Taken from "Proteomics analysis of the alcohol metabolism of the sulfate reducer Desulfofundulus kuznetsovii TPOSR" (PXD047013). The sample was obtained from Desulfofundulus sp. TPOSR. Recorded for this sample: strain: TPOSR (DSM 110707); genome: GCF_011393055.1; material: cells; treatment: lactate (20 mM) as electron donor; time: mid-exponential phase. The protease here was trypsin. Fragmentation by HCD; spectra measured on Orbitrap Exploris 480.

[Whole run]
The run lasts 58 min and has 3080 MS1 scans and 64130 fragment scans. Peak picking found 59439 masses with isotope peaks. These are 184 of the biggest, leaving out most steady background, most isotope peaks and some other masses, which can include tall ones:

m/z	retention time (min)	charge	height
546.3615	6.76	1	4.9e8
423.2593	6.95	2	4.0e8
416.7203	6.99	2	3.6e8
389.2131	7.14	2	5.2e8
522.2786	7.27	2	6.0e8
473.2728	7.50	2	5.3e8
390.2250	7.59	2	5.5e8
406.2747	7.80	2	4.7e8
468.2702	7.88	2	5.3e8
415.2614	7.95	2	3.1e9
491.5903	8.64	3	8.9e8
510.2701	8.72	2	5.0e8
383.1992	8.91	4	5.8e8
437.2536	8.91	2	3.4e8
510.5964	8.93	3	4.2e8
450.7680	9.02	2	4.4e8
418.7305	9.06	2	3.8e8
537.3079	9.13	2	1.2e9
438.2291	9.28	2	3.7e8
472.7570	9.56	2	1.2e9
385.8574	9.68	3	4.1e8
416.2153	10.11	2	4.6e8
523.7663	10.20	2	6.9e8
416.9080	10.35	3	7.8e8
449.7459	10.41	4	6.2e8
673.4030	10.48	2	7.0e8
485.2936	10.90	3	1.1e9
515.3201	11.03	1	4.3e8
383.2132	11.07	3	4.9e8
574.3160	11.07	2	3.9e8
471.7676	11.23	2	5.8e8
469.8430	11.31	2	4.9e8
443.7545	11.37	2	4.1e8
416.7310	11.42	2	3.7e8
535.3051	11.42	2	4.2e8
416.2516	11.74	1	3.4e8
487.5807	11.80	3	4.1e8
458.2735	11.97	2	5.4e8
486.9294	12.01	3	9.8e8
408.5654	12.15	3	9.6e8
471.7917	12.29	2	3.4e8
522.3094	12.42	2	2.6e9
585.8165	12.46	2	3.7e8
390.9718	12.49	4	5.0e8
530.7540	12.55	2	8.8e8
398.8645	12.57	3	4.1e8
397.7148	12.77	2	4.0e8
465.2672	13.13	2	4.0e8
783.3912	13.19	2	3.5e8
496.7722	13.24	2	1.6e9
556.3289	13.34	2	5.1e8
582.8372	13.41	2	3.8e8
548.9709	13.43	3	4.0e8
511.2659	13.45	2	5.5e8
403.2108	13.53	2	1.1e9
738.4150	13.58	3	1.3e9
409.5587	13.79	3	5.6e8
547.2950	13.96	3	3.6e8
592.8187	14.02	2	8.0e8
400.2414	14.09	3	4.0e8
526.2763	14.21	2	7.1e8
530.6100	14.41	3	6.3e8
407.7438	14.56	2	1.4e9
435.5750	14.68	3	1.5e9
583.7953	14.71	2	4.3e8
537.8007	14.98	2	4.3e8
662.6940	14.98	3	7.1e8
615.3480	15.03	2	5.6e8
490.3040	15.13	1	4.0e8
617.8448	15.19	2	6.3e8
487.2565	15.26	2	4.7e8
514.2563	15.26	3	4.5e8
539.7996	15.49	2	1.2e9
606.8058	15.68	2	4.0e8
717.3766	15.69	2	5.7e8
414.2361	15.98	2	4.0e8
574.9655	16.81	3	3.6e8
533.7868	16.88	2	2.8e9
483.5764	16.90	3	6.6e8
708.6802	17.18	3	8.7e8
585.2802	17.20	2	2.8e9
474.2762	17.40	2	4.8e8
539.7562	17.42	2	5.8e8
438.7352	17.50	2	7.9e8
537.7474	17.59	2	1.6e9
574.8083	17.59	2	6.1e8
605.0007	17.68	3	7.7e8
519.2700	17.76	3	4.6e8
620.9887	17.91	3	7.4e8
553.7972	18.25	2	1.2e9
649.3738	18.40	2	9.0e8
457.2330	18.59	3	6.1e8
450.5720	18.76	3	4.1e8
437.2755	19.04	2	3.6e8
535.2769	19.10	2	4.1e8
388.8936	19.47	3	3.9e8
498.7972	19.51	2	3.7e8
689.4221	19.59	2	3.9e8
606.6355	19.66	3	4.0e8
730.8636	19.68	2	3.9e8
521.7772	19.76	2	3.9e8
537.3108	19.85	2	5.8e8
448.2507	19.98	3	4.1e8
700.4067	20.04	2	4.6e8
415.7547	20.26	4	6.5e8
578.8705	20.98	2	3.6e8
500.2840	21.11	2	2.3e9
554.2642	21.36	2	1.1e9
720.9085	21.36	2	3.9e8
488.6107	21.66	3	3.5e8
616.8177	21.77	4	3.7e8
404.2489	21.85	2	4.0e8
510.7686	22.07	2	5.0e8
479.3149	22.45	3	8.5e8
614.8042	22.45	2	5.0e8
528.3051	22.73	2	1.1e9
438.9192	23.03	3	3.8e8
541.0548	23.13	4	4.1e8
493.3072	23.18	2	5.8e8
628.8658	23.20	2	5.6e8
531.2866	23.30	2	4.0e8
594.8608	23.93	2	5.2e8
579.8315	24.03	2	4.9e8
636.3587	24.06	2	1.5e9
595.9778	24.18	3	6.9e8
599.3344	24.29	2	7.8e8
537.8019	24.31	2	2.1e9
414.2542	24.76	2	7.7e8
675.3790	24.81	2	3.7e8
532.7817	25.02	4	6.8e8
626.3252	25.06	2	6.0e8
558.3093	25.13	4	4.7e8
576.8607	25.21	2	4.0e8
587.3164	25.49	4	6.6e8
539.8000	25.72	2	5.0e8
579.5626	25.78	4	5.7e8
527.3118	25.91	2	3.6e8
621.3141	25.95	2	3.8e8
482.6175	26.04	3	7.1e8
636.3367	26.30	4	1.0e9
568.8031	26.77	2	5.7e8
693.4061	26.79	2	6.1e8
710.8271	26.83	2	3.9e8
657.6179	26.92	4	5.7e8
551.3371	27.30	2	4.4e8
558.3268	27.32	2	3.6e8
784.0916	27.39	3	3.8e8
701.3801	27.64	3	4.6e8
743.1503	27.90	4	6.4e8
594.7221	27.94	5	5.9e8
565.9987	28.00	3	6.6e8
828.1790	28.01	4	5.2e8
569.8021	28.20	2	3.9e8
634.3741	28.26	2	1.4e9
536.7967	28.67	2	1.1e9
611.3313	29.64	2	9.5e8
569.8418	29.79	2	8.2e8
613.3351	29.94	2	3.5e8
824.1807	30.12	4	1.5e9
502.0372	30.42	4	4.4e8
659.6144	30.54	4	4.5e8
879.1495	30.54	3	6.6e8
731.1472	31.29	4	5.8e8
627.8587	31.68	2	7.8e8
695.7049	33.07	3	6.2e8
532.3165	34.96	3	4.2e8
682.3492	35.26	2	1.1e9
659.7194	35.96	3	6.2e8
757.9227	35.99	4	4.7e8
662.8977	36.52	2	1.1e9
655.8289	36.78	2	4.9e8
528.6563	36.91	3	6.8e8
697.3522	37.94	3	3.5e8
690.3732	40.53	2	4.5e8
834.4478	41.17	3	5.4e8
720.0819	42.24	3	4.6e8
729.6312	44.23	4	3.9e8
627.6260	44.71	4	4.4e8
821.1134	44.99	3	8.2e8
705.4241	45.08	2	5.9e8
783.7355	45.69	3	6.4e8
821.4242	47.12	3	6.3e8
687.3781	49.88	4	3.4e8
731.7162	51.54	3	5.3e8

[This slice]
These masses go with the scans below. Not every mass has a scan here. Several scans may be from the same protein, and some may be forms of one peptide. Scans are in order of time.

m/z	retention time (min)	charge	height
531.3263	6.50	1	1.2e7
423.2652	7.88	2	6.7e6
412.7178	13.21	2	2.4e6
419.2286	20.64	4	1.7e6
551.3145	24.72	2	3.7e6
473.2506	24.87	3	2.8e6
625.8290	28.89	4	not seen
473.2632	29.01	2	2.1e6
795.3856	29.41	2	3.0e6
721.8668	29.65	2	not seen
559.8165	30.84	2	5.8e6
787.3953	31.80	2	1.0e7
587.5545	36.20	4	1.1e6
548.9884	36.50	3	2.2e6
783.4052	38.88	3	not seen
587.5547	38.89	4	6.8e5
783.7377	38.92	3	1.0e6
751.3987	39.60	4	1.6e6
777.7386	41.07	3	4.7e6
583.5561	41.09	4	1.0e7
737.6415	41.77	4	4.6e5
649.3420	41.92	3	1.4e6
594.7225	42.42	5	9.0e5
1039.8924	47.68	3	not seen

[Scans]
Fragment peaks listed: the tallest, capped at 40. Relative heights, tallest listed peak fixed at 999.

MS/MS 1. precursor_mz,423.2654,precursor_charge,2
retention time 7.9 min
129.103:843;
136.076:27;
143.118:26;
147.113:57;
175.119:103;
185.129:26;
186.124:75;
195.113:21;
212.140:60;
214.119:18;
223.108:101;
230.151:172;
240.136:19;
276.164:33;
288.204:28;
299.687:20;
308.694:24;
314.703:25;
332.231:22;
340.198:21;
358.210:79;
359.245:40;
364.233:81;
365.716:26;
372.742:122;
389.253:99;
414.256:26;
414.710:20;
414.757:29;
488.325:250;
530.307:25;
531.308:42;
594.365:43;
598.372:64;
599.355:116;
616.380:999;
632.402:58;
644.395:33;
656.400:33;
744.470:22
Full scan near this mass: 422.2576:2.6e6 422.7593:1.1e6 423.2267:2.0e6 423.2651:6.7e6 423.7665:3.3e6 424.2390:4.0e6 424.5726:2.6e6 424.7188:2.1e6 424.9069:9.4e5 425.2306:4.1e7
Best hit: TKQVTLR
Confidence: 0.99
From: Uncharacterized protein (GFC01_09490, A0A6N7ISK4, Desulfofundulus thermobenzoicus)
Matched peaks:
129.103:843 "?";
136.076:27 "?";
143.118:26 "?";
147.113:57 "?";
175.119:103 "y1";
185.129:26 "?";
186.124:75 "?";
195.113:21 "?";
212.140:60 "b2-H2O";
214.119:18 "?";
223.108:101 "?";
230.151:172 "b2";
240.136:19 "?";
276.164:33 "?";
288.204:28 "y2";
299.687:20 "y5-H2O++";
308.694:24 "y5++";
314.703:25 "?";
332.231:22 "?";
340.198:21 "b3-H2O";
358.210:79 "b3";
359.245:40 "?";
364.233:81 "?";
365.716:26 "?";
372.742:122 "y6++";
389.253:99 "y3";
414.256:26 "parent-H2O++";
414.710:20 "?";
414.757:29 "parent-NH3++";
488.325:250 "y4";
530.307:25 "?";
531.308:42 "?";
594.365:43 "?";
598.372:64 "y5-H2O";
599.355:116 "y5-NH3";
616.380:999 "y5";
632.402:58 "?";
644.395:33 "?";
656.400:33 "?";
744.470:22 "y6"

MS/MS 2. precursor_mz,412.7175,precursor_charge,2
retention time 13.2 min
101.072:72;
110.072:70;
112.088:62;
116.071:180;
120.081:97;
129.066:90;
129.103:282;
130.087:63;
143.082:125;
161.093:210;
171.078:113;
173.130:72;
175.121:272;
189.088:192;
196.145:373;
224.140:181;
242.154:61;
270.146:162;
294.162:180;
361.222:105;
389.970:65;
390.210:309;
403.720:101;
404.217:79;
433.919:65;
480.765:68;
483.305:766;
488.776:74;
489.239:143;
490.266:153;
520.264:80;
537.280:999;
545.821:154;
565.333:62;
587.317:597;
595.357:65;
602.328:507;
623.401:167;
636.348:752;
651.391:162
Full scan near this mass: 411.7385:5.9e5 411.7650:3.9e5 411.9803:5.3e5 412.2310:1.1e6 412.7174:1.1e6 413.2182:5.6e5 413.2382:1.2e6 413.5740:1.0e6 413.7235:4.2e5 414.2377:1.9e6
Best hit: STVFSQR
Confidence: 0.95
From: Transcriptional regulator, contains XRE-family HTH domain (SAMN02745219_03010, A0A1M6KZK6, Desulfofundulus thermosubterraneus)
Matched peaks:
101.072:72 "imm Q";
110.072:70 "?";
112.088:62 "imm R-NH3";
116.071:180 "?";
120.081:97 "imm F";
129.066:90 "?";
129.103:282 "?";
130.087:63 "?";
143.082:125 "?";
161.093:210 "a2";
171.078:113 "b2-H2O";
173.130:72 "?";
175.121:272 "y1";
189.088:192 "b2";
196.145:373 "?";
224.140:181 "?";
242.154:61 "?";
270.146:162 "b3-H2O";
294.162:180 "?";
361.222:105 "?";
389.970:65 "?";
390.210:309 "y3";
403.720:101 "?";
404.217:79 "?";
433.919:65 "?";
480.765:68 "?";
483.305:766 "?";
488.776:74 "?";
489.239:143 "?";
490.266:153 "?";
520.264:80 "?";
537.280:999 "y4";
545.821:154 "?";
565.333:62 "?";
587.317:597 "?";
595.357:65 "?";
602.328:507 "?";
623.401:167 "?";
636.348:752 "y5";
651.391:162 "?"

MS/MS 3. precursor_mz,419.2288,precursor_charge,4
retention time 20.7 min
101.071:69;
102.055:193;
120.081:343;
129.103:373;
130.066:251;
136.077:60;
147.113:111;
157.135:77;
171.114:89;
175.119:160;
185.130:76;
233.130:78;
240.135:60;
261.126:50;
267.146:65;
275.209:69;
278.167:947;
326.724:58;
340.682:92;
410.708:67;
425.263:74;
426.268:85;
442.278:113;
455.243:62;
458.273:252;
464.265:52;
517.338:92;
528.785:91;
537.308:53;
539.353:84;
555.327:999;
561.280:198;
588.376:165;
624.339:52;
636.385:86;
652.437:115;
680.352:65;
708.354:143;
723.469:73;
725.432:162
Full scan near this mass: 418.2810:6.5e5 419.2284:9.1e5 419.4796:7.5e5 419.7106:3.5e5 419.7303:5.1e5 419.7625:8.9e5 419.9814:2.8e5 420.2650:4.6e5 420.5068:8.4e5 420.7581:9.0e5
Best hit: QKGWTQEDLAEKLK
Confidence: 0.60
Other candidates: another sequence or form, 0.40
From: Transcriptional regulator, contains XRE-family HTH domain (SAMN02745219_03010, A0A1M6KZK6, Desulfofundulus thermosubterraneus), if the peptide is right
Matched peaks:
101.071:69 "a1";
102.055:193 "imm E";
120.081:343 "b2-H2O++";
129.103:373 "y1-H2O";
130.066:251 "?";
136.077:60 "?";
147.113:111 "y1";
157.135:77 "?";
171.114:89 "?";
175.119:160 "?";
185.130:76 "?";
233.130:78 "?";
240.135:60 "b2-NH3";
261.126:50 "?";
267.146:65 "?";
275.209:69 "?";
278.167:947 "?";
326.724:58 "?";
340.682:92 "?";
410.708:67 "?";
425.263:74 "?";
426.268:85 "?";
442.278:113 "?";
455.243:62 "?";
458.273:252 "?";
464.265:52 "y8-H2O++";
517.338:92 "y4";
528.785:91 "y9-NH3++";
537.308:53 "?";
539.353:84 "?";
555.327:999 "?";
561.280:198 "?";
588.376:165 "y5";
624.339:52 "?";
636.385:86 "?";
652.437:115 "?";
680.352:65 "?";
708.354:143 "?";
723.469:73 "?";
725.432:162 "?"

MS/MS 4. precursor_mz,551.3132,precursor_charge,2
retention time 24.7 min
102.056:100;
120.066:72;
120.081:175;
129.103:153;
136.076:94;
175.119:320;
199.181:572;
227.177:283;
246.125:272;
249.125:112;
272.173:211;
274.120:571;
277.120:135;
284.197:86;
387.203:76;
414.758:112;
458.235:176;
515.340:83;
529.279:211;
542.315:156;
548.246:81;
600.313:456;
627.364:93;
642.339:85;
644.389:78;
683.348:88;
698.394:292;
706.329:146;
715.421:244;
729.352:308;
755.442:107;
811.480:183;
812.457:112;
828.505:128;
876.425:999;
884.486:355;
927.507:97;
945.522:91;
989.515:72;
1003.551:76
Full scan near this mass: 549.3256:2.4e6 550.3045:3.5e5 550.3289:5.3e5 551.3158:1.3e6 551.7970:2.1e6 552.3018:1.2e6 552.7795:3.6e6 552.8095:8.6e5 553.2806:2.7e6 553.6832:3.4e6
Best hit: SWIAEAIRR
Confidence: 0.99
From: Uncharacterized protein (GFC01_09490, A0A6N7ISK4, Desulfofundulus thermobenzoicus)
Matched peaks:
102.056:100 "imm E";
120.066:72 "?";
120.081:175 "?";
129.103:153 "?";
136.076:94 "?";
175.119:320 "y1";
199.181:572 "?";
227.177:283 "?";
246.125:272 "a2";
249.125:112 "?";
272.173:211 "?";
274.120:571 "b2";
277.120:135 "?";
284.197:86 "?";
387.203:76 "b3";
414.758:112 "y7++";
458.235:176 "b4";
515.340:83 "y4";
529.279:211 "?";
542.315:156 "parent-H2O++";
548.246:81 "?";
600.313:456 "?";
627.364:93 "y5-NH3";
642.339:85 "?";
644.389:78 "y5";
683.348:88 "?";
698.394:292 "y6-NH3";
706.329:146 "?";
715.421:244 "y6";
729.352:308 "?";
755.442:107 "?";
811.480:183 "y7-NH3";
812.457:112 "?";
828.505:128 "y7";
876.425:999 "?";
884.486:355 "?";
927.507:97 "b8";
945.522:91 "?";
989.515:72 "?";
1003.551:76 "?"

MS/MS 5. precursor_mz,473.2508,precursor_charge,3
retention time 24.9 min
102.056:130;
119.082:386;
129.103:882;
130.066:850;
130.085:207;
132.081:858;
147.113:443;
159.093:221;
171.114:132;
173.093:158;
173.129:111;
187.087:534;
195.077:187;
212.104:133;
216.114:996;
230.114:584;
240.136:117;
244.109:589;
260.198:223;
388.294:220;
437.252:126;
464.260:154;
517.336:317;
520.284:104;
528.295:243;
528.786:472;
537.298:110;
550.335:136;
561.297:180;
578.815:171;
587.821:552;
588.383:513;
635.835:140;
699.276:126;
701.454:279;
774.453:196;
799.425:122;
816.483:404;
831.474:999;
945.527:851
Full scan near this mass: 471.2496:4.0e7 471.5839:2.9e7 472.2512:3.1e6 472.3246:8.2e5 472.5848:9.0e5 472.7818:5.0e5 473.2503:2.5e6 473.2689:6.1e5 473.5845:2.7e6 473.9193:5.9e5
Best hit: GWTQEDLAEKLK
Confidence: 0.99
From: Transcriptional regulator, contains XRE-family HTH domain (SAMN02745219_03010, A0A1M6KZK6, Desulfofundulus thermosubterraneus)
Matched peaks:
102.056:130 "imm E";
119.082:386 "?";
129.103:882 "y1-H2O";
130.066:850 "?";
130.085:207 "y1-NH3";
132.081:858 "?";
147.113:443 "y1";
159.093:221 "imm W";
171.114:132 "?";
173.093:158 "?";
173.129:111 "?";
187.087:534 "?";
195.077:187 "?";
212.104:133 "int(TQ-H2O)";
216.114:996 "a2";
230.114:584 "int(TQ)";
240.136:117 "?";
244.109:589 "b2";
260.198:223 "y2";
388.294:220 "y3";
437.252:126 "?";
464.260:154 "y8-H2O++";
517.336:317 "y4";
520.284:104 "?";
528.295:243 "y9-H2O++";
528.786:472 "y9-NH3++";
537.298:110 "y9++";
550.335:136 "?";
561.297:180 "?";
578.815:171 "y10-H2O++";
587.821:552 "y10++";
588.383:513 "?";
635.835:140 "?";
699.276:126 "b6-H2O";
701.454:279 "y6";
774.453:196 "?";
799.425:122 "?";
816.483:404 "y7";
831.474:999 "?";
945.527:851 "y8"

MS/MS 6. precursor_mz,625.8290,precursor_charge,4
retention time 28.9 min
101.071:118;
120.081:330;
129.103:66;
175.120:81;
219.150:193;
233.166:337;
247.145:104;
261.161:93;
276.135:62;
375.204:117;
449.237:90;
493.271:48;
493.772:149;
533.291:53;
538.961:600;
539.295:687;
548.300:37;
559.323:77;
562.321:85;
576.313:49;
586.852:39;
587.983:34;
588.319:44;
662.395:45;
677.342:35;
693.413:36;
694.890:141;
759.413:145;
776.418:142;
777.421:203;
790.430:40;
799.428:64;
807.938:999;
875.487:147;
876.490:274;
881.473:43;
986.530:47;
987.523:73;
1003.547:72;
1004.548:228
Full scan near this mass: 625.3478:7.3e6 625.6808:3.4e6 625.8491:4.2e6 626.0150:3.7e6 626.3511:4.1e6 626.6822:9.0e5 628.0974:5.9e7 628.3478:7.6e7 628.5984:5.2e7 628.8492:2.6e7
Best hit: VREIAETKMQDLNANDIEAAIR
Confidence: 0.60
Other candidates: another sequence or form, 0.40
From: Large ribosomal subunit protein uL11 (rplK, A0A1M6LZB5, Desulfofundulus thermosubterraneus), if the peptide is right
Matched peaks:
101.071:118 "imm Q";
120.081:330 "?";
129.103:66 "?";
175.120:81 "y1";
219.150:193 "?";
233.166:337 "?";
247.145:104 "?";
261.161:93 "?";
276.135:62 "?";
375.204:117 "?";
449.237:90 "?";
493.271:48 "?";
493.772:149 "?";
533.291:53 "?";
538.961:600 "?";
539.295:687 "?";
548.300:37 "?";
559.323:77 "y5";
562.321:85 "?";
576.313:49 "?";
586.852:39 "?";
587.983:34 "?";
588.319:44 "?";
662.395:45 "?";
677.342:35 "?";
693.413:36 "?";
694.890:141 "?";
759.413:145 "?";
776.418:142 "?";
777.421:203 "?";
790.430:40 "?";
799.428:64 "b7";
807.938:999 "?";
875.487:147 "?";
876.490:274 "?";
881.473:43 "?";
986.530:47 "?";
987.523:73 "?";
1003.547:72 "?";
1004.548:228 "?"

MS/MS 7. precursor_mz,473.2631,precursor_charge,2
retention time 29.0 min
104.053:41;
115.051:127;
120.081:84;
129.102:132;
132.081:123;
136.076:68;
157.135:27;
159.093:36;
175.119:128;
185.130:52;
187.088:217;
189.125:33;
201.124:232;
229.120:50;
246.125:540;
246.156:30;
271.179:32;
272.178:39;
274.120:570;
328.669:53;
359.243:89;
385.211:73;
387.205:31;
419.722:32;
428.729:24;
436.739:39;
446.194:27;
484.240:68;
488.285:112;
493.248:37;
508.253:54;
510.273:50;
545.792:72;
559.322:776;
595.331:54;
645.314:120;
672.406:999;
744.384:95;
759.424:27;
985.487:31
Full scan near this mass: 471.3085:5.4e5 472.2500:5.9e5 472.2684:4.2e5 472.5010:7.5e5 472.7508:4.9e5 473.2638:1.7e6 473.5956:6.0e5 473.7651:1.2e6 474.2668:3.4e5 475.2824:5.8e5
Compared with scan 4, this peptide measures about 156.10 Da lighter. The peaks in common include that scan's b2, b3 and y1. Moved by the same mass: that scan's y4 to 359.243 (y3 here), y5 to 488.285 (y4 here), y6 to 559.322 (y5 here), y7 to 672.406 (y6 here).
Best hit: SWIAEAIR
Confidence: 0.99
From: Uncharacterized protein (GFC01_09490, A0A6N7ISK4, Desulfofundulus thermobenzoicus)
Matched peaks:
104.053:41 "?";
115.051:127 "?";
120.081:84 "?";
129.102:132 "?";
132.081:123 "?";
136.076:68 "?";
157.135:27 "int(IA-CO)";
159.093:36 "imm W";
175.119:128 "y1";
185.130:52 "int(IA)";
187.088:217 "?";
189.125:33 "?";
201.124:232 "?";
229.120:50 "?";
246.125:540 "a2";
246.156:30 "?";
271.179:32 "y2-NH3";
272.178:39 "?";
274.120:570 "b2";
328.669:53 "?";
359.243:89 "y3";
385.211:73 "int(IAEA)";
387.205:31 "b3";
419.722:32 "?";
428.729:24 "?";
436.739:39 "?";
446.194:27 "?";
484.240:68 "?";
488.285:112 "y4";
493.248:37 "?";
508.253:54 "?";
510.273:50 "?";
545.792:72 "?";
559.322:776 "y5";
595.331:54 "?";
645.314:120 "?";
672.406:999 "y6";
744.384:95 "?";
759.424:27 "?";
985.487:31 "?"

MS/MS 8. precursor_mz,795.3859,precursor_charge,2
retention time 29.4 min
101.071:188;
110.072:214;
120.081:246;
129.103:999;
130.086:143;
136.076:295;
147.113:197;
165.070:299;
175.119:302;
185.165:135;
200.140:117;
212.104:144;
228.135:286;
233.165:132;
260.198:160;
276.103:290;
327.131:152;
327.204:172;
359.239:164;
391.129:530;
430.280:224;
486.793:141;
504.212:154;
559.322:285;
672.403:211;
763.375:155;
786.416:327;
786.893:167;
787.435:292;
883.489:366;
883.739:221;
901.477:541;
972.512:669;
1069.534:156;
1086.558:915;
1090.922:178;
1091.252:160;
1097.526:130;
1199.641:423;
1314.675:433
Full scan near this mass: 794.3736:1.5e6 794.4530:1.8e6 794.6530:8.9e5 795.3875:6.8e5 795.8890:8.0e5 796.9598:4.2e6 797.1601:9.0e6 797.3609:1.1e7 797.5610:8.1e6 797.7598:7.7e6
Best hit: M[+15.9949]QDLNANDIEAAIR
Confidence: 0.99
From: Large ribosomal subunit protein uL11 (rplK, A0A1M6LZB5, Desulfofundulus thermosubterraneus)
Matched peaks:
101.071:188 "imm Q";
110.072:214 "?";
120.081:246 "?";
129.103:999 "?";
130.086:143 "?";
136.076:295 "?";
147.113:197 "?";
165.070:299 "?";
175.119:302 "y1";
185.165:135 "?";
200.140:117 "int(LN-CO)";
212.104:144 "b2-CH4SO";
228.135:286 "int(LN)";
233.165:132 "?";
260.198:160 "?";
276.103:290 "b2";
327.131:152 "b3-CH4SO";
327.204:172 "?";
359.239:164 "y3";
391.129:530 "b3";
430.280:224 "y4";
486.793:141 "?";
504.212:154 "b4";
559.322:285 "y5";
672.403:211 "y6";
763.375:155 "?";
786.416:327 "?";
786.893:167 "?";
787.435:292 "y7";
883.489:366 "?";
883.739:221 "?";
901.477:541 "y8";
972.512:669 "y9";
1069.534:156 "y10-NH3";
1086.558:915 "y10";
1090.922:178 "?";
1091.252:160 "?";
1097.526:130 "?";
1199.641:423 "y11";
1314.675:433 "y12"

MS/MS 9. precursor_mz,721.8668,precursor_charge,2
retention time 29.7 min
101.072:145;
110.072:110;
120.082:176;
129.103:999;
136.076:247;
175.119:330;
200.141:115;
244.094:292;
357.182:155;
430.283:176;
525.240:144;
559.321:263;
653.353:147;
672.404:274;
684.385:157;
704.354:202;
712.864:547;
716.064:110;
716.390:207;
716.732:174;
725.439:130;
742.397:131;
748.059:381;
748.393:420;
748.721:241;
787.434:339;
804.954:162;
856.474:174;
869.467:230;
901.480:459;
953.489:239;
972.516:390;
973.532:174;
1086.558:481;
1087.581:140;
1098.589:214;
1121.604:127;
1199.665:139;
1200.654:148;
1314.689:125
Compared with scan 8, the neutral mass is about 147.04 Da lighter. The peaks in common include scan 8's y4, y5, y6, y7, y8, y9, y10 and y12. Moved by the same mass: that scan's b3 to 244.094 (b2 here), b4 to 357.182 (b3 here).
Best hit: QDLNANDIEAAIR
Confidence: 0.99
From: Large ribosomal subunit protein uL11 (rplK, A0A1M6LZB5, Desulfofundulus thermosubterraneus)
Matched peaks:
101.072:145 "a1";
110.072:110 "?";
120.082:176 "?";
129.103:999 "?";
136.076:247 "?";
175.119:330 "y1";
200.141:115 "?";
244.094:292 "b2";
357.182:155 "b3";
430.283:176 "y4";
525.240:144 "b5-NH3";
559.321:263 "y5";
653.353:147 "?";
672.404:274 "y6";
684.385:157 "?";
704.354:202 "?";
712.864:547 "parent-H2O++";
716.064:110 "?";
716.390:207 "?";
716.732:174 "?";
725.439:130 "?";
742.397:131 "?";
748.059:381 "?";
748.393:420 "?";
748.721:241 "?";
787.434:339 "y7";
804.954:162 "?";
856.474:174 "?";
869.467:230 "?";
901.480:459 "y8";
953.489:239 "?";
972.516:390 "y9";
973.532:174 "?";
1086.558:481 "y10";
1087.581:140 "?";
1098.589:214 "?";
1121.604:127 "?";
1199.665:139 "?";
1200.654:148 "?";
1314.689:125 "y12"

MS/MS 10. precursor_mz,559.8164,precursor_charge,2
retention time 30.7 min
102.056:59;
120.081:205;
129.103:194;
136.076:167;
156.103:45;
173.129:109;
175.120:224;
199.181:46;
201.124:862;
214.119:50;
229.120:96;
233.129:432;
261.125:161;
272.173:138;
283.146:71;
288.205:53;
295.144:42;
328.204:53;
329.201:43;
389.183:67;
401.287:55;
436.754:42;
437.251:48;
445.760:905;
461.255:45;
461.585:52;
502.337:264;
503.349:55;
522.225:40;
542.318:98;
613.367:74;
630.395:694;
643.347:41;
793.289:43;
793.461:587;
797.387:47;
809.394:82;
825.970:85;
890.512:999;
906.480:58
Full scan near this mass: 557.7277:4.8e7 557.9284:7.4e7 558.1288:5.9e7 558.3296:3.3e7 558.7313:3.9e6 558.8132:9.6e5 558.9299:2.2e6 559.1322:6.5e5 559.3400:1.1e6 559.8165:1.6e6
Best hit: DIPYQTLIR
Confidence: 0.99
From: Uncharacterized protein (GFC01_09490, A0A6N7ISK4, Desulfofundulus thermobenzoicus)
Matched peaks:
102.056:59 "?";
120.081:205 "?";
129.103:194 "?";
136.076:167 "imm Y";
156.103:45 "?";
173.129:109 "?";
175.120:224 "y1";
199.181:46 "?";
201.124:862 "a2";
214.119:50 "?";
229.120:96 "b2";
233.129:432 "int(PY-CO)";
261.125:161 "int(PY)";
272.173:138 "?";
283.146:71 "?";
288.205:53 "y2";
295.144:42 "?";
328.204:53 "?";
329.201:43 "?";
389.183:67 "int(PYQ)";
401.287:55 "y3";
436.754:42 "y7-H2O++";
437.251:48 "y7-NH3++";
445.760:905 "y7++";
461.255:45 "?";
461.585:52 "?";
502.337:264 "y4";
503.349:55 "?";
522.225:40 "?";
542.318:98 "?";
613.367:74 "y5-NH3";
630.395:694 "y5";
643.347:41 "?";
793.289:43 "?";
793.461:587 "y6";
797.387:47 "?";
809.394:82 "?";
825.970:85 "?";
890.512:999 "y7";
906.480:58 "?"

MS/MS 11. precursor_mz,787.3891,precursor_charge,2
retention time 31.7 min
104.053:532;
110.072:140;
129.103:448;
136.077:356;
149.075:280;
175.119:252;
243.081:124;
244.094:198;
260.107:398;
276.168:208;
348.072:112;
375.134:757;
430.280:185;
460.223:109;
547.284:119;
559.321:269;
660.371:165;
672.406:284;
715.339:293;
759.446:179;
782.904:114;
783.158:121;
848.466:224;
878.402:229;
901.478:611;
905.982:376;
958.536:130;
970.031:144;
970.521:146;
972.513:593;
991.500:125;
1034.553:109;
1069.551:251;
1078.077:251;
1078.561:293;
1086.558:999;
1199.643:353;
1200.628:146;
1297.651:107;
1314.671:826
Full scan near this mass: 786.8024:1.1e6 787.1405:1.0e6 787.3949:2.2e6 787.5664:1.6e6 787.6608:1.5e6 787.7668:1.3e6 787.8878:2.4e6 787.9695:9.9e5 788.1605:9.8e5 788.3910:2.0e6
Relative to scan 8, the neutral mass is about 15.99 Da lighter. The peaks in common include scan 8's y4, y5, y6, y8, y9, y10, y11 and y12. Shifted by that mass: scan 8's b2 to 260.107, b3 to 375.134.
Best hit: MQDLNANDIEAAIR
Confidence: 0.99
From: Large ribosomal subunit protein uL11 (rplK, A0A1M6LZB5, Desulfofundulus thermosubterraneus)
Matched peaks:
104.053:532 "imm M";
110.072:140 "?";
129.103:448 "?";
136.077:356 "?";
149.075:280 "?";
175.119:252 "y1";
243.081:124 "b2-NH3";
244.094:198 "int(QD)";
260.107:398 "b2";
276.168:208 "?";
348.072:112 "?";
375.134:757 "b3";
430.280:185 "y4";
460.223:109 "?";
547.284:119 "?";
559.321:269 "y5";
660.371:165 "?";
672.406:284 "y6";
715.339:293 "?";
759.446:179 "?";
782.904:114 "?";
783.158:121 "?";
848.466:224 "?";
878.402:229 "?";
901.478:611 "y8";
905.982:376 "?";
958.536:130 "?";
970.031:144 "?";
970.521:146 "?";
972.513:593 "y9";
991.500:125 "?";
1034.553:109 "?";
1069.551:251 "?";
1078.077:251 "?";
1078.561:293 "?";
1086.558:999 "y10";
1199.643:353 "y11";
1200.628:146 "?";
1297.651:107 "y12-NH3";
1314.671:826 "y12"

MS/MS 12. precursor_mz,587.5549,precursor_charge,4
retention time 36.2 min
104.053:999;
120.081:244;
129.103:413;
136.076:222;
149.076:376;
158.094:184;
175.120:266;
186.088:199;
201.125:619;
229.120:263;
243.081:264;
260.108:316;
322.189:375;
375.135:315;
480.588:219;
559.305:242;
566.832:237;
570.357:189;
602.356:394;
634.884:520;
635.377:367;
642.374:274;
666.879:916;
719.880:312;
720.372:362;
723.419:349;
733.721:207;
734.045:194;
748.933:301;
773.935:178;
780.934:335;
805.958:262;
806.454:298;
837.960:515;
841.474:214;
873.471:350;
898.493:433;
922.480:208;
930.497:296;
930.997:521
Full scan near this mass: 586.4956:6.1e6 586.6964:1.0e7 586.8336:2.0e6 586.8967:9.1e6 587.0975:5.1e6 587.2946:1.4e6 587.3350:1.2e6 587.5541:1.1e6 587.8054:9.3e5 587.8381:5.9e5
Relative to scan 11, this peptide measures about 773.43 Da heavier. Shared peaks include scan 11's b2, b3 and y1.
Best hit: MQDLNANDIEAAIRM[+15.9949]IKGTAR
Confidence: 0.99
From: Large ribosomal subunit protein uL11 (rplK, A0A1M6LZB5, Desulfofundulus thermosubterraneus)
Matched peaks:
104.053:999 "imm M";
120.081:244 "?";
129.103:413 "?";
136.076:222 "?";
149.076:376 "?";
158.094:184 "y1-NH3";
175.120:266 "y1";
186.088:199 "int(NA)";
201.125:619 "int(DL-CO)";
229.120:263 "int(DL)";
243.081:264 "b2-NH3";
260.108:316 "b2";
322.189:375 "?";
375.135:315 "b3";
480.588:219 "?";
559.305:242 "?";
566.832:237 "y10++";
570.357:189 "y11-CH4SO++";
602.356:394 "y11++";
634.884:520 "?";
635.377:367 "?";
642.374:274 "?";
666.879:916 "y12++";
719.880:312 "?";
720.372:362 "?";
723.419:349 "y13++";
733.721:207 "?";
734.045:194 "?";
748.933:301 "y14-CH4SO++";
773.935:178 "?";
780.934:335 "y14++";
805.958:262 "y15-CH4SO++";
806.454:298 "y15-CH4SO++ iso1";
837.960:515 "y15++";
841.474:214 "y16-CH4SO++";
873.471:350 "y16++";
898.493:433 "y17-CH4SO++";
922.480:208 "?";
930.497:296 "y17++";
930.997:521 "y17++ iso1"

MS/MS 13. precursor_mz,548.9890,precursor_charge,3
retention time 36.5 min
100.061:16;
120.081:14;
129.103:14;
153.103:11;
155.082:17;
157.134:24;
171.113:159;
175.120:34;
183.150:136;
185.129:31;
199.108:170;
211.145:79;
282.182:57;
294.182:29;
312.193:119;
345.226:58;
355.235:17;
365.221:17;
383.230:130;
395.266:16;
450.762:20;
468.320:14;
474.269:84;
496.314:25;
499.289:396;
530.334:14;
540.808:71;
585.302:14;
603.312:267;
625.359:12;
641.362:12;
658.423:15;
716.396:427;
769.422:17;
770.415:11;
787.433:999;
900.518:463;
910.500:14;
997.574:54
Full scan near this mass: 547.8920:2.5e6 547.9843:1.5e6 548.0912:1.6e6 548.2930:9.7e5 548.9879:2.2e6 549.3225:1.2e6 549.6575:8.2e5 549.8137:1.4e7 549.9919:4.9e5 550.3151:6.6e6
Best hit: RIELEQAFKELLR
Confidence: 0.90
From: Transcriptional regulator, contains XRE-family HTH domain (SAMN02745219_03010, A0A1M6KZK6, Desulfofundulus thermosubterraneus)
Matched peaks:
100.061:16 "?";
120.081:14 "imm F";
129.103:14 "?";
153.103:11 "?";
155.082:17 "?";
157.134:24 "?";
171.113:159 "?";
175.120:34 "y1";
183.150:136 "?";
185.129:31 "?";
199.108:170 "?";
211.145:79 "?";
282.182:57 "?";
294.182:29 "?";
312.193:119 "?";
345.226:58 "?";
355.235:17 "?";
365.221:17 "?";
383.230:130 "?";
395.266:16 "?";
450.762:20 "?";
468.320:14 "?";
474.269:84 "?";
496.314:25 "?";
499.289:396 "?";
530.334:14 "y4";
540.808:71 "?";
585.302:14 "?";
603.312:267 "?";
625.359:12 "?";
641.362:12 "b5";
658.423:15 "y5";
716.396:427 "?";
769.422:17 "b6";
770.415:11 "?";
787.433:999 "?";
900.518:463 "?";
910.500:14 "?";
997.574:54 "?"

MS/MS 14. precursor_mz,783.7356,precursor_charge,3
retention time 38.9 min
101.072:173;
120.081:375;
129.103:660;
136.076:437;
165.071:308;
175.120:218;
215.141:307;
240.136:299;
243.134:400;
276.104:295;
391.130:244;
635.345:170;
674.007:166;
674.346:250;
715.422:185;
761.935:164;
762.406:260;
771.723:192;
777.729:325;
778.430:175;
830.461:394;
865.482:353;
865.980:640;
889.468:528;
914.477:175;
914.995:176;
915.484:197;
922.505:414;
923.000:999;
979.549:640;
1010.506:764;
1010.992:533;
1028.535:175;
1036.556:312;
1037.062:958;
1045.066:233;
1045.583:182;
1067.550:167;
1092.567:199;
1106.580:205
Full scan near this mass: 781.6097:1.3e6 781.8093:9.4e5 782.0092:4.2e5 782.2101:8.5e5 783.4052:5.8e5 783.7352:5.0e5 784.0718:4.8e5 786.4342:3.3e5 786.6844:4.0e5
Best hit: M[+15.9949]QDLNAN[+0.9840]DIEAAIRMIKGTAR selected as M+1
Confidence: 0.40
Other candidates: M[+15.9949]QDLN[+0.9840]ANDIEAAIRMIKGTAR selected as M+1, 0.40; M[+15.9949]QDLNANDIEAAIRMIKGTAR selected as M+2, 0.10
From: Large ribosomal subunit protein uL11 (rplK, A0A1M6LZB5, Desulfofundulus thermosubterraneus)
Matched peaks under the best match:
101.072:173 "imm Q";
120.081:375 "?";
129.103:660 "?";
136.076:437 "?";
165.071:308 "?";
175.120:218 "y1";
215.141:307 "?";
240.136:299 "?";
243.134:400 "?";
276.104:295 "b2";
391.130:244 "b3";
635.345:170 "?";
674.007:166 "?";
674.346:250 "?";
715.422:185 "y13++";
761.935:164 "?";
762.406:260 "?";
771.723:192 "?";
777.729:325 "parent-NH3+++";
778.430:175 "?";
830.461:394 "y15++";
865.482:353 "?";
865.980:640 "y16++";
889.468:528 "?";
914.477:175 "y17-NH3++";
914.995:176 "?";
915.484:197 "?";
922.505:414 "?";
923.000:999 "y17++";
979.549:640 "y18++";
1010.506:764 "?";
1010.992:533 "?";
1028.535:175 "y19-NH3++";
1036.556:312 "?";
1037.062:958 "y19++";
1045.066:233 "?";
1045.583:182 "?";
1067.550:167 "?";
1092.567:199 "y20-NH3++";
1106.580:205 "?"

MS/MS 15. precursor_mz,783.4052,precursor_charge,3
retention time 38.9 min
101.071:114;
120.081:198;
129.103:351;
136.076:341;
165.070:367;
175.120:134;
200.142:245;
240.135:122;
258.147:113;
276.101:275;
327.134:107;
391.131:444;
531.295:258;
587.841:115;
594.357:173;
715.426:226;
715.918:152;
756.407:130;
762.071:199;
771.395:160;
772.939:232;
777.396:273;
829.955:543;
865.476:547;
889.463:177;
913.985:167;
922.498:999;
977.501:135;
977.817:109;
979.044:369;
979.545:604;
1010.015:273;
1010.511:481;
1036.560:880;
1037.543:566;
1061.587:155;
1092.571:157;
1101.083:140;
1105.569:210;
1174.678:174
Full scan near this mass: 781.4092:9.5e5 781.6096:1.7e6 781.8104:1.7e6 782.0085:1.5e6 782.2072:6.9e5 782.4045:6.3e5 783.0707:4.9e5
Best hit: M[+15.9949]QDLNANDIEAAIRMIKGTAR selected as M+1
Confidence: 0.90
From: Large ribosomal subunit protein uL11 (rplK, A0A1M6LZB5, Desulfofundulus thermosubterraneus)
Matched peaks:
101.071:114 "imm Q";
120.081:198 "?";
129.103:351 "?";
136.076:341 "?";
165.070:367 "?";
175.120:134 "y1";
200.142:245 "?";
240.135:122 "?";
258.147:113 "y5-NH3++";
276.101:275 "b2";
327.134:107 "b3-CH4SO";
391.131:444 "b3";
531.295:258 "?";
587.841:115 "?";
594.357:173 "y11++";
715.426:226 "y13++";
715.918:152 "?";
756.407:130 "?";
762.071:199 "?";
771.395:160 "?";
772.939:232 "y14++";
777.396:273 "parent-NH3+++";
829.955:543 "y15++";
865.476:547 "y16++";
889.463:177 "?";
913.985:167 "y17-NH3++";
922.498:999 "y17++";
977.501:135 "?";
977.817:109 "?";
979.044:369 "y18++";
979.545:604 "y18++ iso1";
1010.015:273 "?";
1010.511:481 "?";
1036.560:880 "y19++";
1037.543:566 "?";
1061.587:155 "?";
1092.571:157 "?";
1101.083:140 "?";
1105.569:210 "?";
1174.678:174 "?"

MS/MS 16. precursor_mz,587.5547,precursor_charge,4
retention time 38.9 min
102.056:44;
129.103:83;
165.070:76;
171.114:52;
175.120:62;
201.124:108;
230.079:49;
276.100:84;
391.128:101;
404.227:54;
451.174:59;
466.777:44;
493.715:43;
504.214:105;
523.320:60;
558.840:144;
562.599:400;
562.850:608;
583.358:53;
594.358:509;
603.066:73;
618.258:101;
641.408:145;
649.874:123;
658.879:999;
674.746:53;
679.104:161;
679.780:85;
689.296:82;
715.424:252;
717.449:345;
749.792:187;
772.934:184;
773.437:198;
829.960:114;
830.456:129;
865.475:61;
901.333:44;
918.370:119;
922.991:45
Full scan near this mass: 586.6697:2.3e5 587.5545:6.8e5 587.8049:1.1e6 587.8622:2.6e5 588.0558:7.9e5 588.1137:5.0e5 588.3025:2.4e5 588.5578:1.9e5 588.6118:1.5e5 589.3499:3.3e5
Against scan 8, the neutral mass is about 757.43 Da heavier. Recurring here: scan 8's b2, b3, b4 and y1.
Best hit: M[+15.9949]QDLNANDIEAAIRMIKGTAR
Confidence: 0.99
From: Large ribosomal subunit protein uL11 (rplK, A0A1M6LZB5, Desulfofundulus thermosubterraneus)
Matched peaks:
102.056:44 "imm E";
129.103:83 "?";
165.070:76 "?";
171.114:52 "?";
175.120:62 "y1";
201.124:108 "?";
230.079:49 "int(ND)";
276.100:84 "b2";
391.128:101 "b3";
404.227:54 "y4";
451.174:59 "?";
466.777:44 "y8++";
493.715:43 "?";
504.214:105 "b4";
523.320:60 "y9++";
558.840:144 "y10++";
562.599:400 "?";
562.850:608 "?";
583.358:53 "?";
594.358:509 "y11++";
603.066:73 "?";
618.258:101 "b5";
641.408:145 "?";
649.874:123 "y12-H2O++";
658.879:999 "y12++";
674.746:53 "?";
679.104:161 "?";
679.780:85 "?";
689.296:82 "b6";
715.424:252 "y13++";
717.449:345 "?";
749.792:187 "?";
772.934:184 "y14++";
773.437:198 "y14++ iso1";
829.960:114 "y15++";
830.456:129 "y15++ iso1";
865.475:61 "y16++";
901.333:44 "b8-NH3";
918.370:119 "b8";
922.991:45 "?"

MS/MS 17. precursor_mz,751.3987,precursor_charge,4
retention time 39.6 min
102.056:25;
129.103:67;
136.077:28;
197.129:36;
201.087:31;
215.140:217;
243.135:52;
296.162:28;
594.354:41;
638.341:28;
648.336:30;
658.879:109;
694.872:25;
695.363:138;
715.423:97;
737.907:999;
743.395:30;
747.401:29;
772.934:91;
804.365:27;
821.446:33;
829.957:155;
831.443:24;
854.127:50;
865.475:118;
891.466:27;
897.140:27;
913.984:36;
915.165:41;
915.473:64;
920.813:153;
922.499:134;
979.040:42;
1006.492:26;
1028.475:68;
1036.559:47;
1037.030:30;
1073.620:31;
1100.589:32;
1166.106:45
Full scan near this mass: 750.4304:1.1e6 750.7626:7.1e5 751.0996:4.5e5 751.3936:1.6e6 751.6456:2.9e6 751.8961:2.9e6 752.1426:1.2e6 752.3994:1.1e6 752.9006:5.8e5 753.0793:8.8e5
Against scan 16, the neutral mass is about 655.38 Da heavier. The peaks in common include scan 16's y11++, y12++, y13++, y14++, y15++ and y16++.
Best hit: EIAETKMQDLNANDIEAAIRMIKGTAR
Confidence: 0.90
From: Large ribosomal subunit protein uL11 (rplK, A0A1M6LZB5, Desulfofundulus thermosubterraneus)
Matched peaks:
102.056:25 "a1";
129.103:67 "?";
136.077:28 "?";
197.129:36 "?";
201.087:31 "int(AE)";
215.140:217 "a2";
243.135:52 "b2";
296.162:28 "b3-H2O";
594.354:41 "y11++";
638.341:28 "?";
648.336:30 "?";
658.879:109 "y12++";
694.872:25 "?";
695.363:138 "?";
715.423:97 "y13++";
737.907:999 "?";
743.395:30 "?";
747.401:29 "?";
772.934:91 "y14++";
804.365:27 "?";
821.446:33 "y15-NH3++";
829.957:155 "y15++";
831.443:24 "?";
854.127:50 "y23+++";
865.475:118 "y16++";
891.466:27 "?";
897.140:27 "y24+++";
913.984:36 "y17-NH3++";
915.165:41 "?";
915.473:64 "?";
920.813:153 "y25+++";
922.499:134 "y17++";
979.040:42 "y18++";
1006.492:26 "?";
1028.475:68 "b9-H2O";
1036.559:47 "y19++";
1037.030:30 "?";
1073.620:31 "?";
1100.589:32 "y20++";
1166.106:45 "y21++"

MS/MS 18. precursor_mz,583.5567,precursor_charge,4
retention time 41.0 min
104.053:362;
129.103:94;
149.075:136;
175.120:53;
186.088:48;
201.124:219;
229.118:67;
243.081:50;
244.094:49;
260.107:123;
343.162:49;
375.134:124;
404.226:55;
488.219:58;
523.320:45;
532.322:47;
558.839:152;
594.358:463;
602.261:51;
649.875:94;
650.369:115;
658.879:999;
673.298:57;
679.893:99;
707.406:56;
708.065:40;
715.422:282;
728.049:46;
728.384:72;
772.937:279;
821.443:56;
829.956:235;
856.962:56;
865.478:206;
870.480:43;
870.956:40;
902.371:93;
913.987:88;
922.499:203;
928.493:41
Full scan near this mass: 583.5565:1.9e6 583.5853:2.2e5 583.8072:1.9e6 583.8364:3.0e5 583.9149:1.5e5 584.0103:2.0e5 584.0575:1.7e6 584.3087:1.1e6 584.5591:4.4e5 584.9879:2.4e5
Against scan 16, the neutral mass is about 15.99 Da lighter. Recurring here: that scan's y9++, y10++, y11++, y12++, y13++, y14++, y15++ and y16++. Moved by the same mass: that scan's b2 to 260.107, b3 to 375.134, b4 to 488.219, b5 to 602.261, b6 to 673.298.
Best hit: MQDLNANDIEAAIRMIKGTAR
Confidence: 0.99
From: Large ribosomal subunit protein uL11 (rplK, A0A1M6LZB5, Desulfofundulus thermosubterraneus)
Matched peaks:
104.053:362 "imm M";
129.103:94 "?";
149.075:136 "?";
175.120:53 "y1";
186.088:48 "int(NA)";
201.124:219 "int(DL-CO)";
229.118:67 "int(DL)";
243.081:50 "b2-NH3";
244.094:49 "int(QD)";
260.107:123 "b2";
343.162:49 "int(DLN)";
375.134:124 "b3";
404.226:55 "y4";
488.219:58 "b4";
523.320:45 "y9++";
532.322:47 "y5";
558.839:152 "y10++";
594.358:463 "y11++";
602.261:51 "b5";
649.875:94 "y12-H2O++";
650.369:115 "y12-NH3++";
658.879:999 "y12++";
673.298:57 "b6";
679.893:99 "?";
707.406:56 "?";
708.065:40 "?";
715.422:282 "y13++";
728.049:46 "?";
728.384:72 "?";
772.937:279 "y14++";
821.443:56 "y15-NH3++";
829.956:235 "y15++";
856.962:56 "y16-NH3++";
865.478:206 "y16++";
870.480:43 "?";
870.956:40 "?";
902.371:93 "b8";
913.987:88 "y17-NH3++";
922.499:203 "y17++";
928.493:41 "?"

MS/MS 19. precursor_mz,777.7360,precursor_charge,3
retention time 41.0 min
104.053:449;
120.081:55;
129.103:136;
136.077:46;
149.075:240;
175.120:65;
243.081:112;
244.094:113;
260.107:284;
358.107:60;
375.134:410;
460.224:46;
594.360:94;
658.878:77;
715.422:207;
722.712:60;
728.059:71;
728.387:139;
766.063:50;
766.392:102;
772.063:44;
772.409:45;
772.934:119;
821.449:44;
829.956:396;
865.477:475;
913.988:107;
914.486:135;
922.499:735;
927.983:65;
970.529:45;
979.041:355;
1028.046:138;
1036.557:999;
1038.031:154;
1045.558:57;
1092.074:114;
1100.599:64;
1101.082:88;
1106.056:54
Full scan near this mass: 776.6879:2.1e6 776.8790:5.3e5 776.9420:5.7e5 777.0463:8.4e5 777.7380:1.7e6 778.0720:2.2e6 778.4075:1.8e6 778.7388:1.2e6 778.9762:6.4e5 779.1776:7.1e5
Same neutral mass as scan 18, in a different charge state and at about the same time. The peaks in common include that scan's y1, y11++, y12++, y13++, y14++, y15++, y16++ and y17++.
Best hit: MQDLNANDIEAAIRMIKGTAR
Confidence: 0.99
From: Large ribosomal subunit protein uL11 (rplK, A0A1M6LZB5, Desulfofundulus thermosubterraneus)
Matched peaks:
104.053:449 "imm M";
120.081:55 "?";
129.103:136 "?";
136.077:46 "?";
149.075:240 "?";
175.120:65 "y1";
243.081:112 "b2-NH3";
244.094:113 "int(QD)";
260.107:284 "b2";
358.107:60 "b3-NH3";
375.134:410 "b3";
460.224:46 "?";
594.360:94 "y11++";
658.878:77 "y12++";
715.422:207 "y13++";
722.712:60 "?";
728.059:71 "?";
728.387:139 "?";
766.063:50 "?";
766.392:102 "?";
772.063:44 "parent-NH3+++";
772.409:45 "?";
772.934:119 "y14++";
821.449:44 "y15-NH3++";
829.956:396 "y15++";
865.477:475 "y16++";
913.988:107 "y17-NH3++";
914.486:135 "y17-NH3++ iso1";
922.499:735 "y17++";
927.983:65 "?";
970.529:45 "y18-NH3++";
979.041:355 "y18++";
1028.046:138 "y19-NH3++";
1036.557:999 "y19++";
1038.031:154 "?";
1045.558:57 "?";
1092.074:114 "y20-NH3++";
1100.599:64 "?";
1101.082:88 "?";
1106.056:54 "?"

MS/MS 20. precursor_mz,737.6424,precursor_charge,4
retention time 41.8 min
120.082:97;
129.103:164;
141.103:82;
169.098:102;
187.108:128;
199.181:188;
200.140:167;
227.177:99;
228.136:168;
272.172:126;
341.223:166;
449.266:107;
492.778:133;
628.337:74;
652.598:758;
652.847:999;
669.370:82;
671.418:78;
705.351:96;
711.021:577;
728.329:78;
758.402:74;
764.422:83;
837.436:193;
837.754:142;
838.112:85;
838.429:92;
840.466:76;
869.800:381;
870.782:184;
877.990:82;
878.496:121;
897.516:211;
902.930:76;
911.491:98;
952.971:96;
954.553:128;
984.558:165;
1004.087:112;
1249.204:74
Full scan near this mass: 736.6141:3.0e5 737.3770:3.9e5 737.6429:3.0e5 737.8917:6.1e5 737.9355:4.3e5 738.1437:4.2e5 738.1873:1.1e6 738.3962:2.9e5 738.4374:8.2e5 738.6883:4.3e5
Best hit: ATPAPPVGPALGQHGVNIMAFVKEFNER
Confidence: 0.35
Other candidates: another sequence or form, 0.65
From: Large ribosomal subunit protein uL11 (rplK, A0A1M6LZB5, Desulfofundulus thermosubterraneus), if the peptide is right
Matched peaks:
120.082:97 "imm F";
129.103:164 "?";
141.103:82 "?";
169.098:102 "?";
187.108:128 "?";
199.181:188 "?";
200.140:167 "?";
227.177:99 "?";
228.136:168 "?";
272.172:126 "?";
341.223:166 "?";
449.266:107 "?";
492.778:133 "?";
628.337:74 "?";
652.598:758 "?";
652.847:999 "?";
669.370:82 "?";
671.418:78 "?";
705.351:96 "?";
711.021:577 "?";
728.329:78 "?";
758.402:74 "?";
764.422:83 "?";
837.436:193 "y23+++";
837.754:142 "?";
838.112:85 "?";
838.429:92 "?";
840.466:76 "?";
869.800:381 "y24+++";
870.782:184 "?";
877.990:82 "?";
878.496:121 "?";
897.516:211 "?";
902.930:76 "?";
911.491:98 "?";
952.971:96 "?";
954.553:128 "b11-H2O";
984.558:165 "?";
1004.087:112 "?";
1249.204:74 "?"

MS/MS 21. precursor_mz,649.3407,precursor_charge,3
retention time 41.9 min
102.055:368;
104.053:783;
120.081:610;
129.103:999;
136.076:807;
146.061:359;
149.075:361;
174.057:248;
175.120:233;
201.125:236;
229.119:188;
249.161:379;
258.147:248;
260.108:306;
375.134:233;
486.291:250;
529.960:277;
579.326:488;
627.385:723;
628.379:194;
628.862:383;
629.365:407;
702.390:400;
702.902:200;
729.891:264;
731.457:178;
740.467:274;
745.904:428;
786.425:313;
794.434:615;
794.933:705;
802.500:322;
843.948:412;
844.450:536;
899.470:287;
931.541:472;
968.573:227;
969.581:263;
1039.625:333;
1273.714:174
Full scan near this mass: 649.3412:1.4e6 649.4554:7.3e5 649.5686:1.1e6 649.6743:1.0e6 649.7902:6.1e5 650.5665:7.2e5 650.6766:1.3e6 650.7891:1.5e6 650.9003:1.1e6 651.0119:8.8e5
Against scan 11, the neutral mass is about 372.24 Da heavier. Shared peaks include scan 11's b2 and b3. Shifted by that mass: scan 11's y4 to 802.500 (y7 here), y5 to 931.541 (y8 here).
Best hit: MQDLNANDIEAAIRMIK
Confidence: 0.90
From: Large ribosomal subunit protein uL11 (rplK, A0A1M6LZB5, Desulfofundulus thermosubterraneus)
Matched peaks:
102.055:368 "imm E";
104.053:783 "imm M";
120.081:610 "?";
129.103:999 "y1-H2O";
136.076:807 "?";
146.061:359 "?";
149.075:361 "?";
174.057:248 "?";
175.120:233 "?";
201.125:236 "?";
229.119:188 "?";
249.161:379 "?";
258.147:248 "?";
260.108:306 "b2";
375.134:233 "b3";
486.291:250 "?";
529.960:277 "?";
579.326:488 "?";
627.385:723 "?";
628.379:194 "?";
628.862:383 "?";
629.365:407 "?";
702.390:400 "?";
702.902:200 "?";
729.891:264 "y13++";
731.457:178 "y6";
740.467:274 "?";
745.904:428 "?";
786.425:313 "y14++";
794.434:615 "?";
794.933:705 "?";
802.500:322 "y7";
843.948:412 "y15++";
844.450:536 "y15++ iso1";
899.470:287 "y16-NH3++";
931.541:472 "y8";
968.573:227 "?";
969.581:263 "?";
1039.625:333 "?";
1273.714:174 "?"

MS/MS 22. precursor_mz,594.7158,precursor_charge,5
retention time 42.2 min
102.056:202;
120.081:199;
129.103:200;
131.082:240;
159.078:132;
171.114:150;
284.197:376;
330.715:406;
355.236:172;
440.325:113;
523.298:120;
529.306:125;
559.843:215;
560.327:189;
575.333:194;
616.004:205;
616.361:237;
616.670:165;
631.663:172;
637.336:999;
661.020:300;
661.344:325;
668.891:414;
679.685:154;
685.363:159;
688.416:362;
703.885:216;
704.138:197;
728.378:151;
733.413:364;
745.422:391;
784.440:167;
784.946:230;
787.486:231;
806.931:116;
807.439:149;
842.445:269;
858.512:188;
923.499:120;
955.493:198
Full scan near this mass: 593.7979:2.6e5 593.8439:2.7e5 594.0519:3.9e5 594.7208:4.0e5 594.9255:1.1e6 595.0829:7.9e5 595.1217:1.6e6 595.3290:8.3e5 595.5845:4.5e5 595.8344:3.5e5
Best hit: unidentified

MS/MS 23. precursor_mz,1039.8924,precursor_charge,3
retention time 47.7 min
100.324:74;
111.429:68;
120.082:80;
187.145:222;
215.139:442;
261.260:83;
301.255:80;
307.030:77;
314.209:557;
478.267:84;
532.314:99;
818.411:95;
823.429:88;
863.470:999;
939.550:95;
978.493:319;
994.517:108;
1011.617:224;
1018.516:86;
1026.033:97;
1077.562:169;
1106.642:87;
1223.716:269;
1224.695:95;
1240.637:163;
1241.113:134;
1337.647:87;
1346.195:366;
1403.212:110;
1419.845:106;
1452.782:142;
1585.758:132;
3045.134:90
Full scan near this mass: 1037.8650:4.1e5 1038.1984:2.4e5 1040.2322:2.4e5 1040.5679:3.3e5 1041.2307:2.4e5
Best hit: not identified

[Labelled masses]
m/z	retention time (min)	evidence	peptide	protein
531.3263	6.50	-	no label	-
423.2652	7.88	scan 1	TKQVTLR	Uncharacterized protein (A0A6N7ISK4)
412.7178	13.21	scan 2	STVFSQR	Transcriptional regulator, contains XRE-family HTH domain (A0A1M6KZK6)
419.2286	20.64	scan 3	QKGWTQEDLAEKLK (uncertain)	Transcriptional regulator, contains XRE-family HTH domain (A0A1M6KZK6), if the peptide is right
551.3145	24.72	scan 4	SWIAEAIRR	Uncharacterized protein (A0A6N7ISK4)
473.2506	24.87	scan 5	GWTQEDLAEKLK	Transcriptional regulator, contains XRE-family HTH domain (A0A1M6KZK6)
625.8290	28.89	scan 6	VREIAETKMQDLNANDIEAAIR (uncertain)	rplK, if the peptide is right
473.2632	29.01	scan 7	SWIAEAIR	Uncharacterized protein (A0A6N7ISK4)
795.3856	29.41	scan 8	M[+15.9949]QDLNANDIEAAIR	rplK
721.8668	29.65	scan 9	QDLNANDIEAAIR	rplK
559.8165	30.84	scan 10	DIPYQTLIR	Uncharacterized protein (A0A6N7ISK4)
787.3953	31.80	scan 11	MQDLNANDIEAAIR	rplK
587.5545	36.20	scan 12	MQDLNANDIEAAIRM[+15.9949]IKGTAR	rplK
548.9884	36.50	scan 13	RIELEQAFKELLR	Transcriptional regulator, contains XRE-family HTH domain (A0A1M6KZK6)
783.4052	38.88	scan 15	M[+15.9949]QDLNANDIEAAIRMIKGTAR selected as M+1	rplK
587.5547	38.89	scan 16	M[+15.9949]QDLNANDIEAAIRMIKGTAR	rplK
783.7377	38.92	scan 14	M[+15.9949]QDLNAN[+0.9840]DIEAAIRMIKGTAR selected as M+1 (uncertain)	rplK
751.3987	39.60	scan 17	EIAETKMQDLNANDIEAAIRMIKGTAR	rplK
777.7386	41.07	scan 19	MQDLNANDIEAAIRMIKGTAR	rplK
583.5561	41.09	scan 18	MQDLNANDIEAAIRMIKGTAR	rplK
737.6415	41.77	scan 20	ATPAPPVGPALGQHGVNIMAFVKEFNER (only a guess)	rplK, if the peptide is right
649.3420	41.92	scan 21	MQDLNANDIEAAIRMIK	rplK
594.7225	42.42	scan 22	no label	-
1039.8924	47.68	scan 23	no label	-

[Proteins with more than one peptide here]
- Scans 1, 4, 7 and 10: 4 peptides of Uncharacterized protein (GFC01_09490, A0A6N7ISK4, Desulfofundulus thermobenzoicus). These scans cover residues 61-67 and 84-101 of its 107 residues.
- Scans 2, 5 and 13: 3 peptides of Transcriptional regulator, contains XRE-family HTH domain (SAMN02745219_03010, A0A1M6KZK6, Desulfofundulus thermosubterraneus). These scans cover residues 5-11, 20-31 and 90-102 of its 152 residues. Scan 3 may belong here too.
- Scans 8, 9, 11, 12, 14, 15, 16, 17, 18, 19 and 21: 5 peptides of Large ribosomal subunit protein uL11 (rplK, A0A1M6LZB5, Desulfofundulus thermosubterraneus). These scans cover residues 107-133 of its 142 residues. Scans 6 and 20 may belong here too.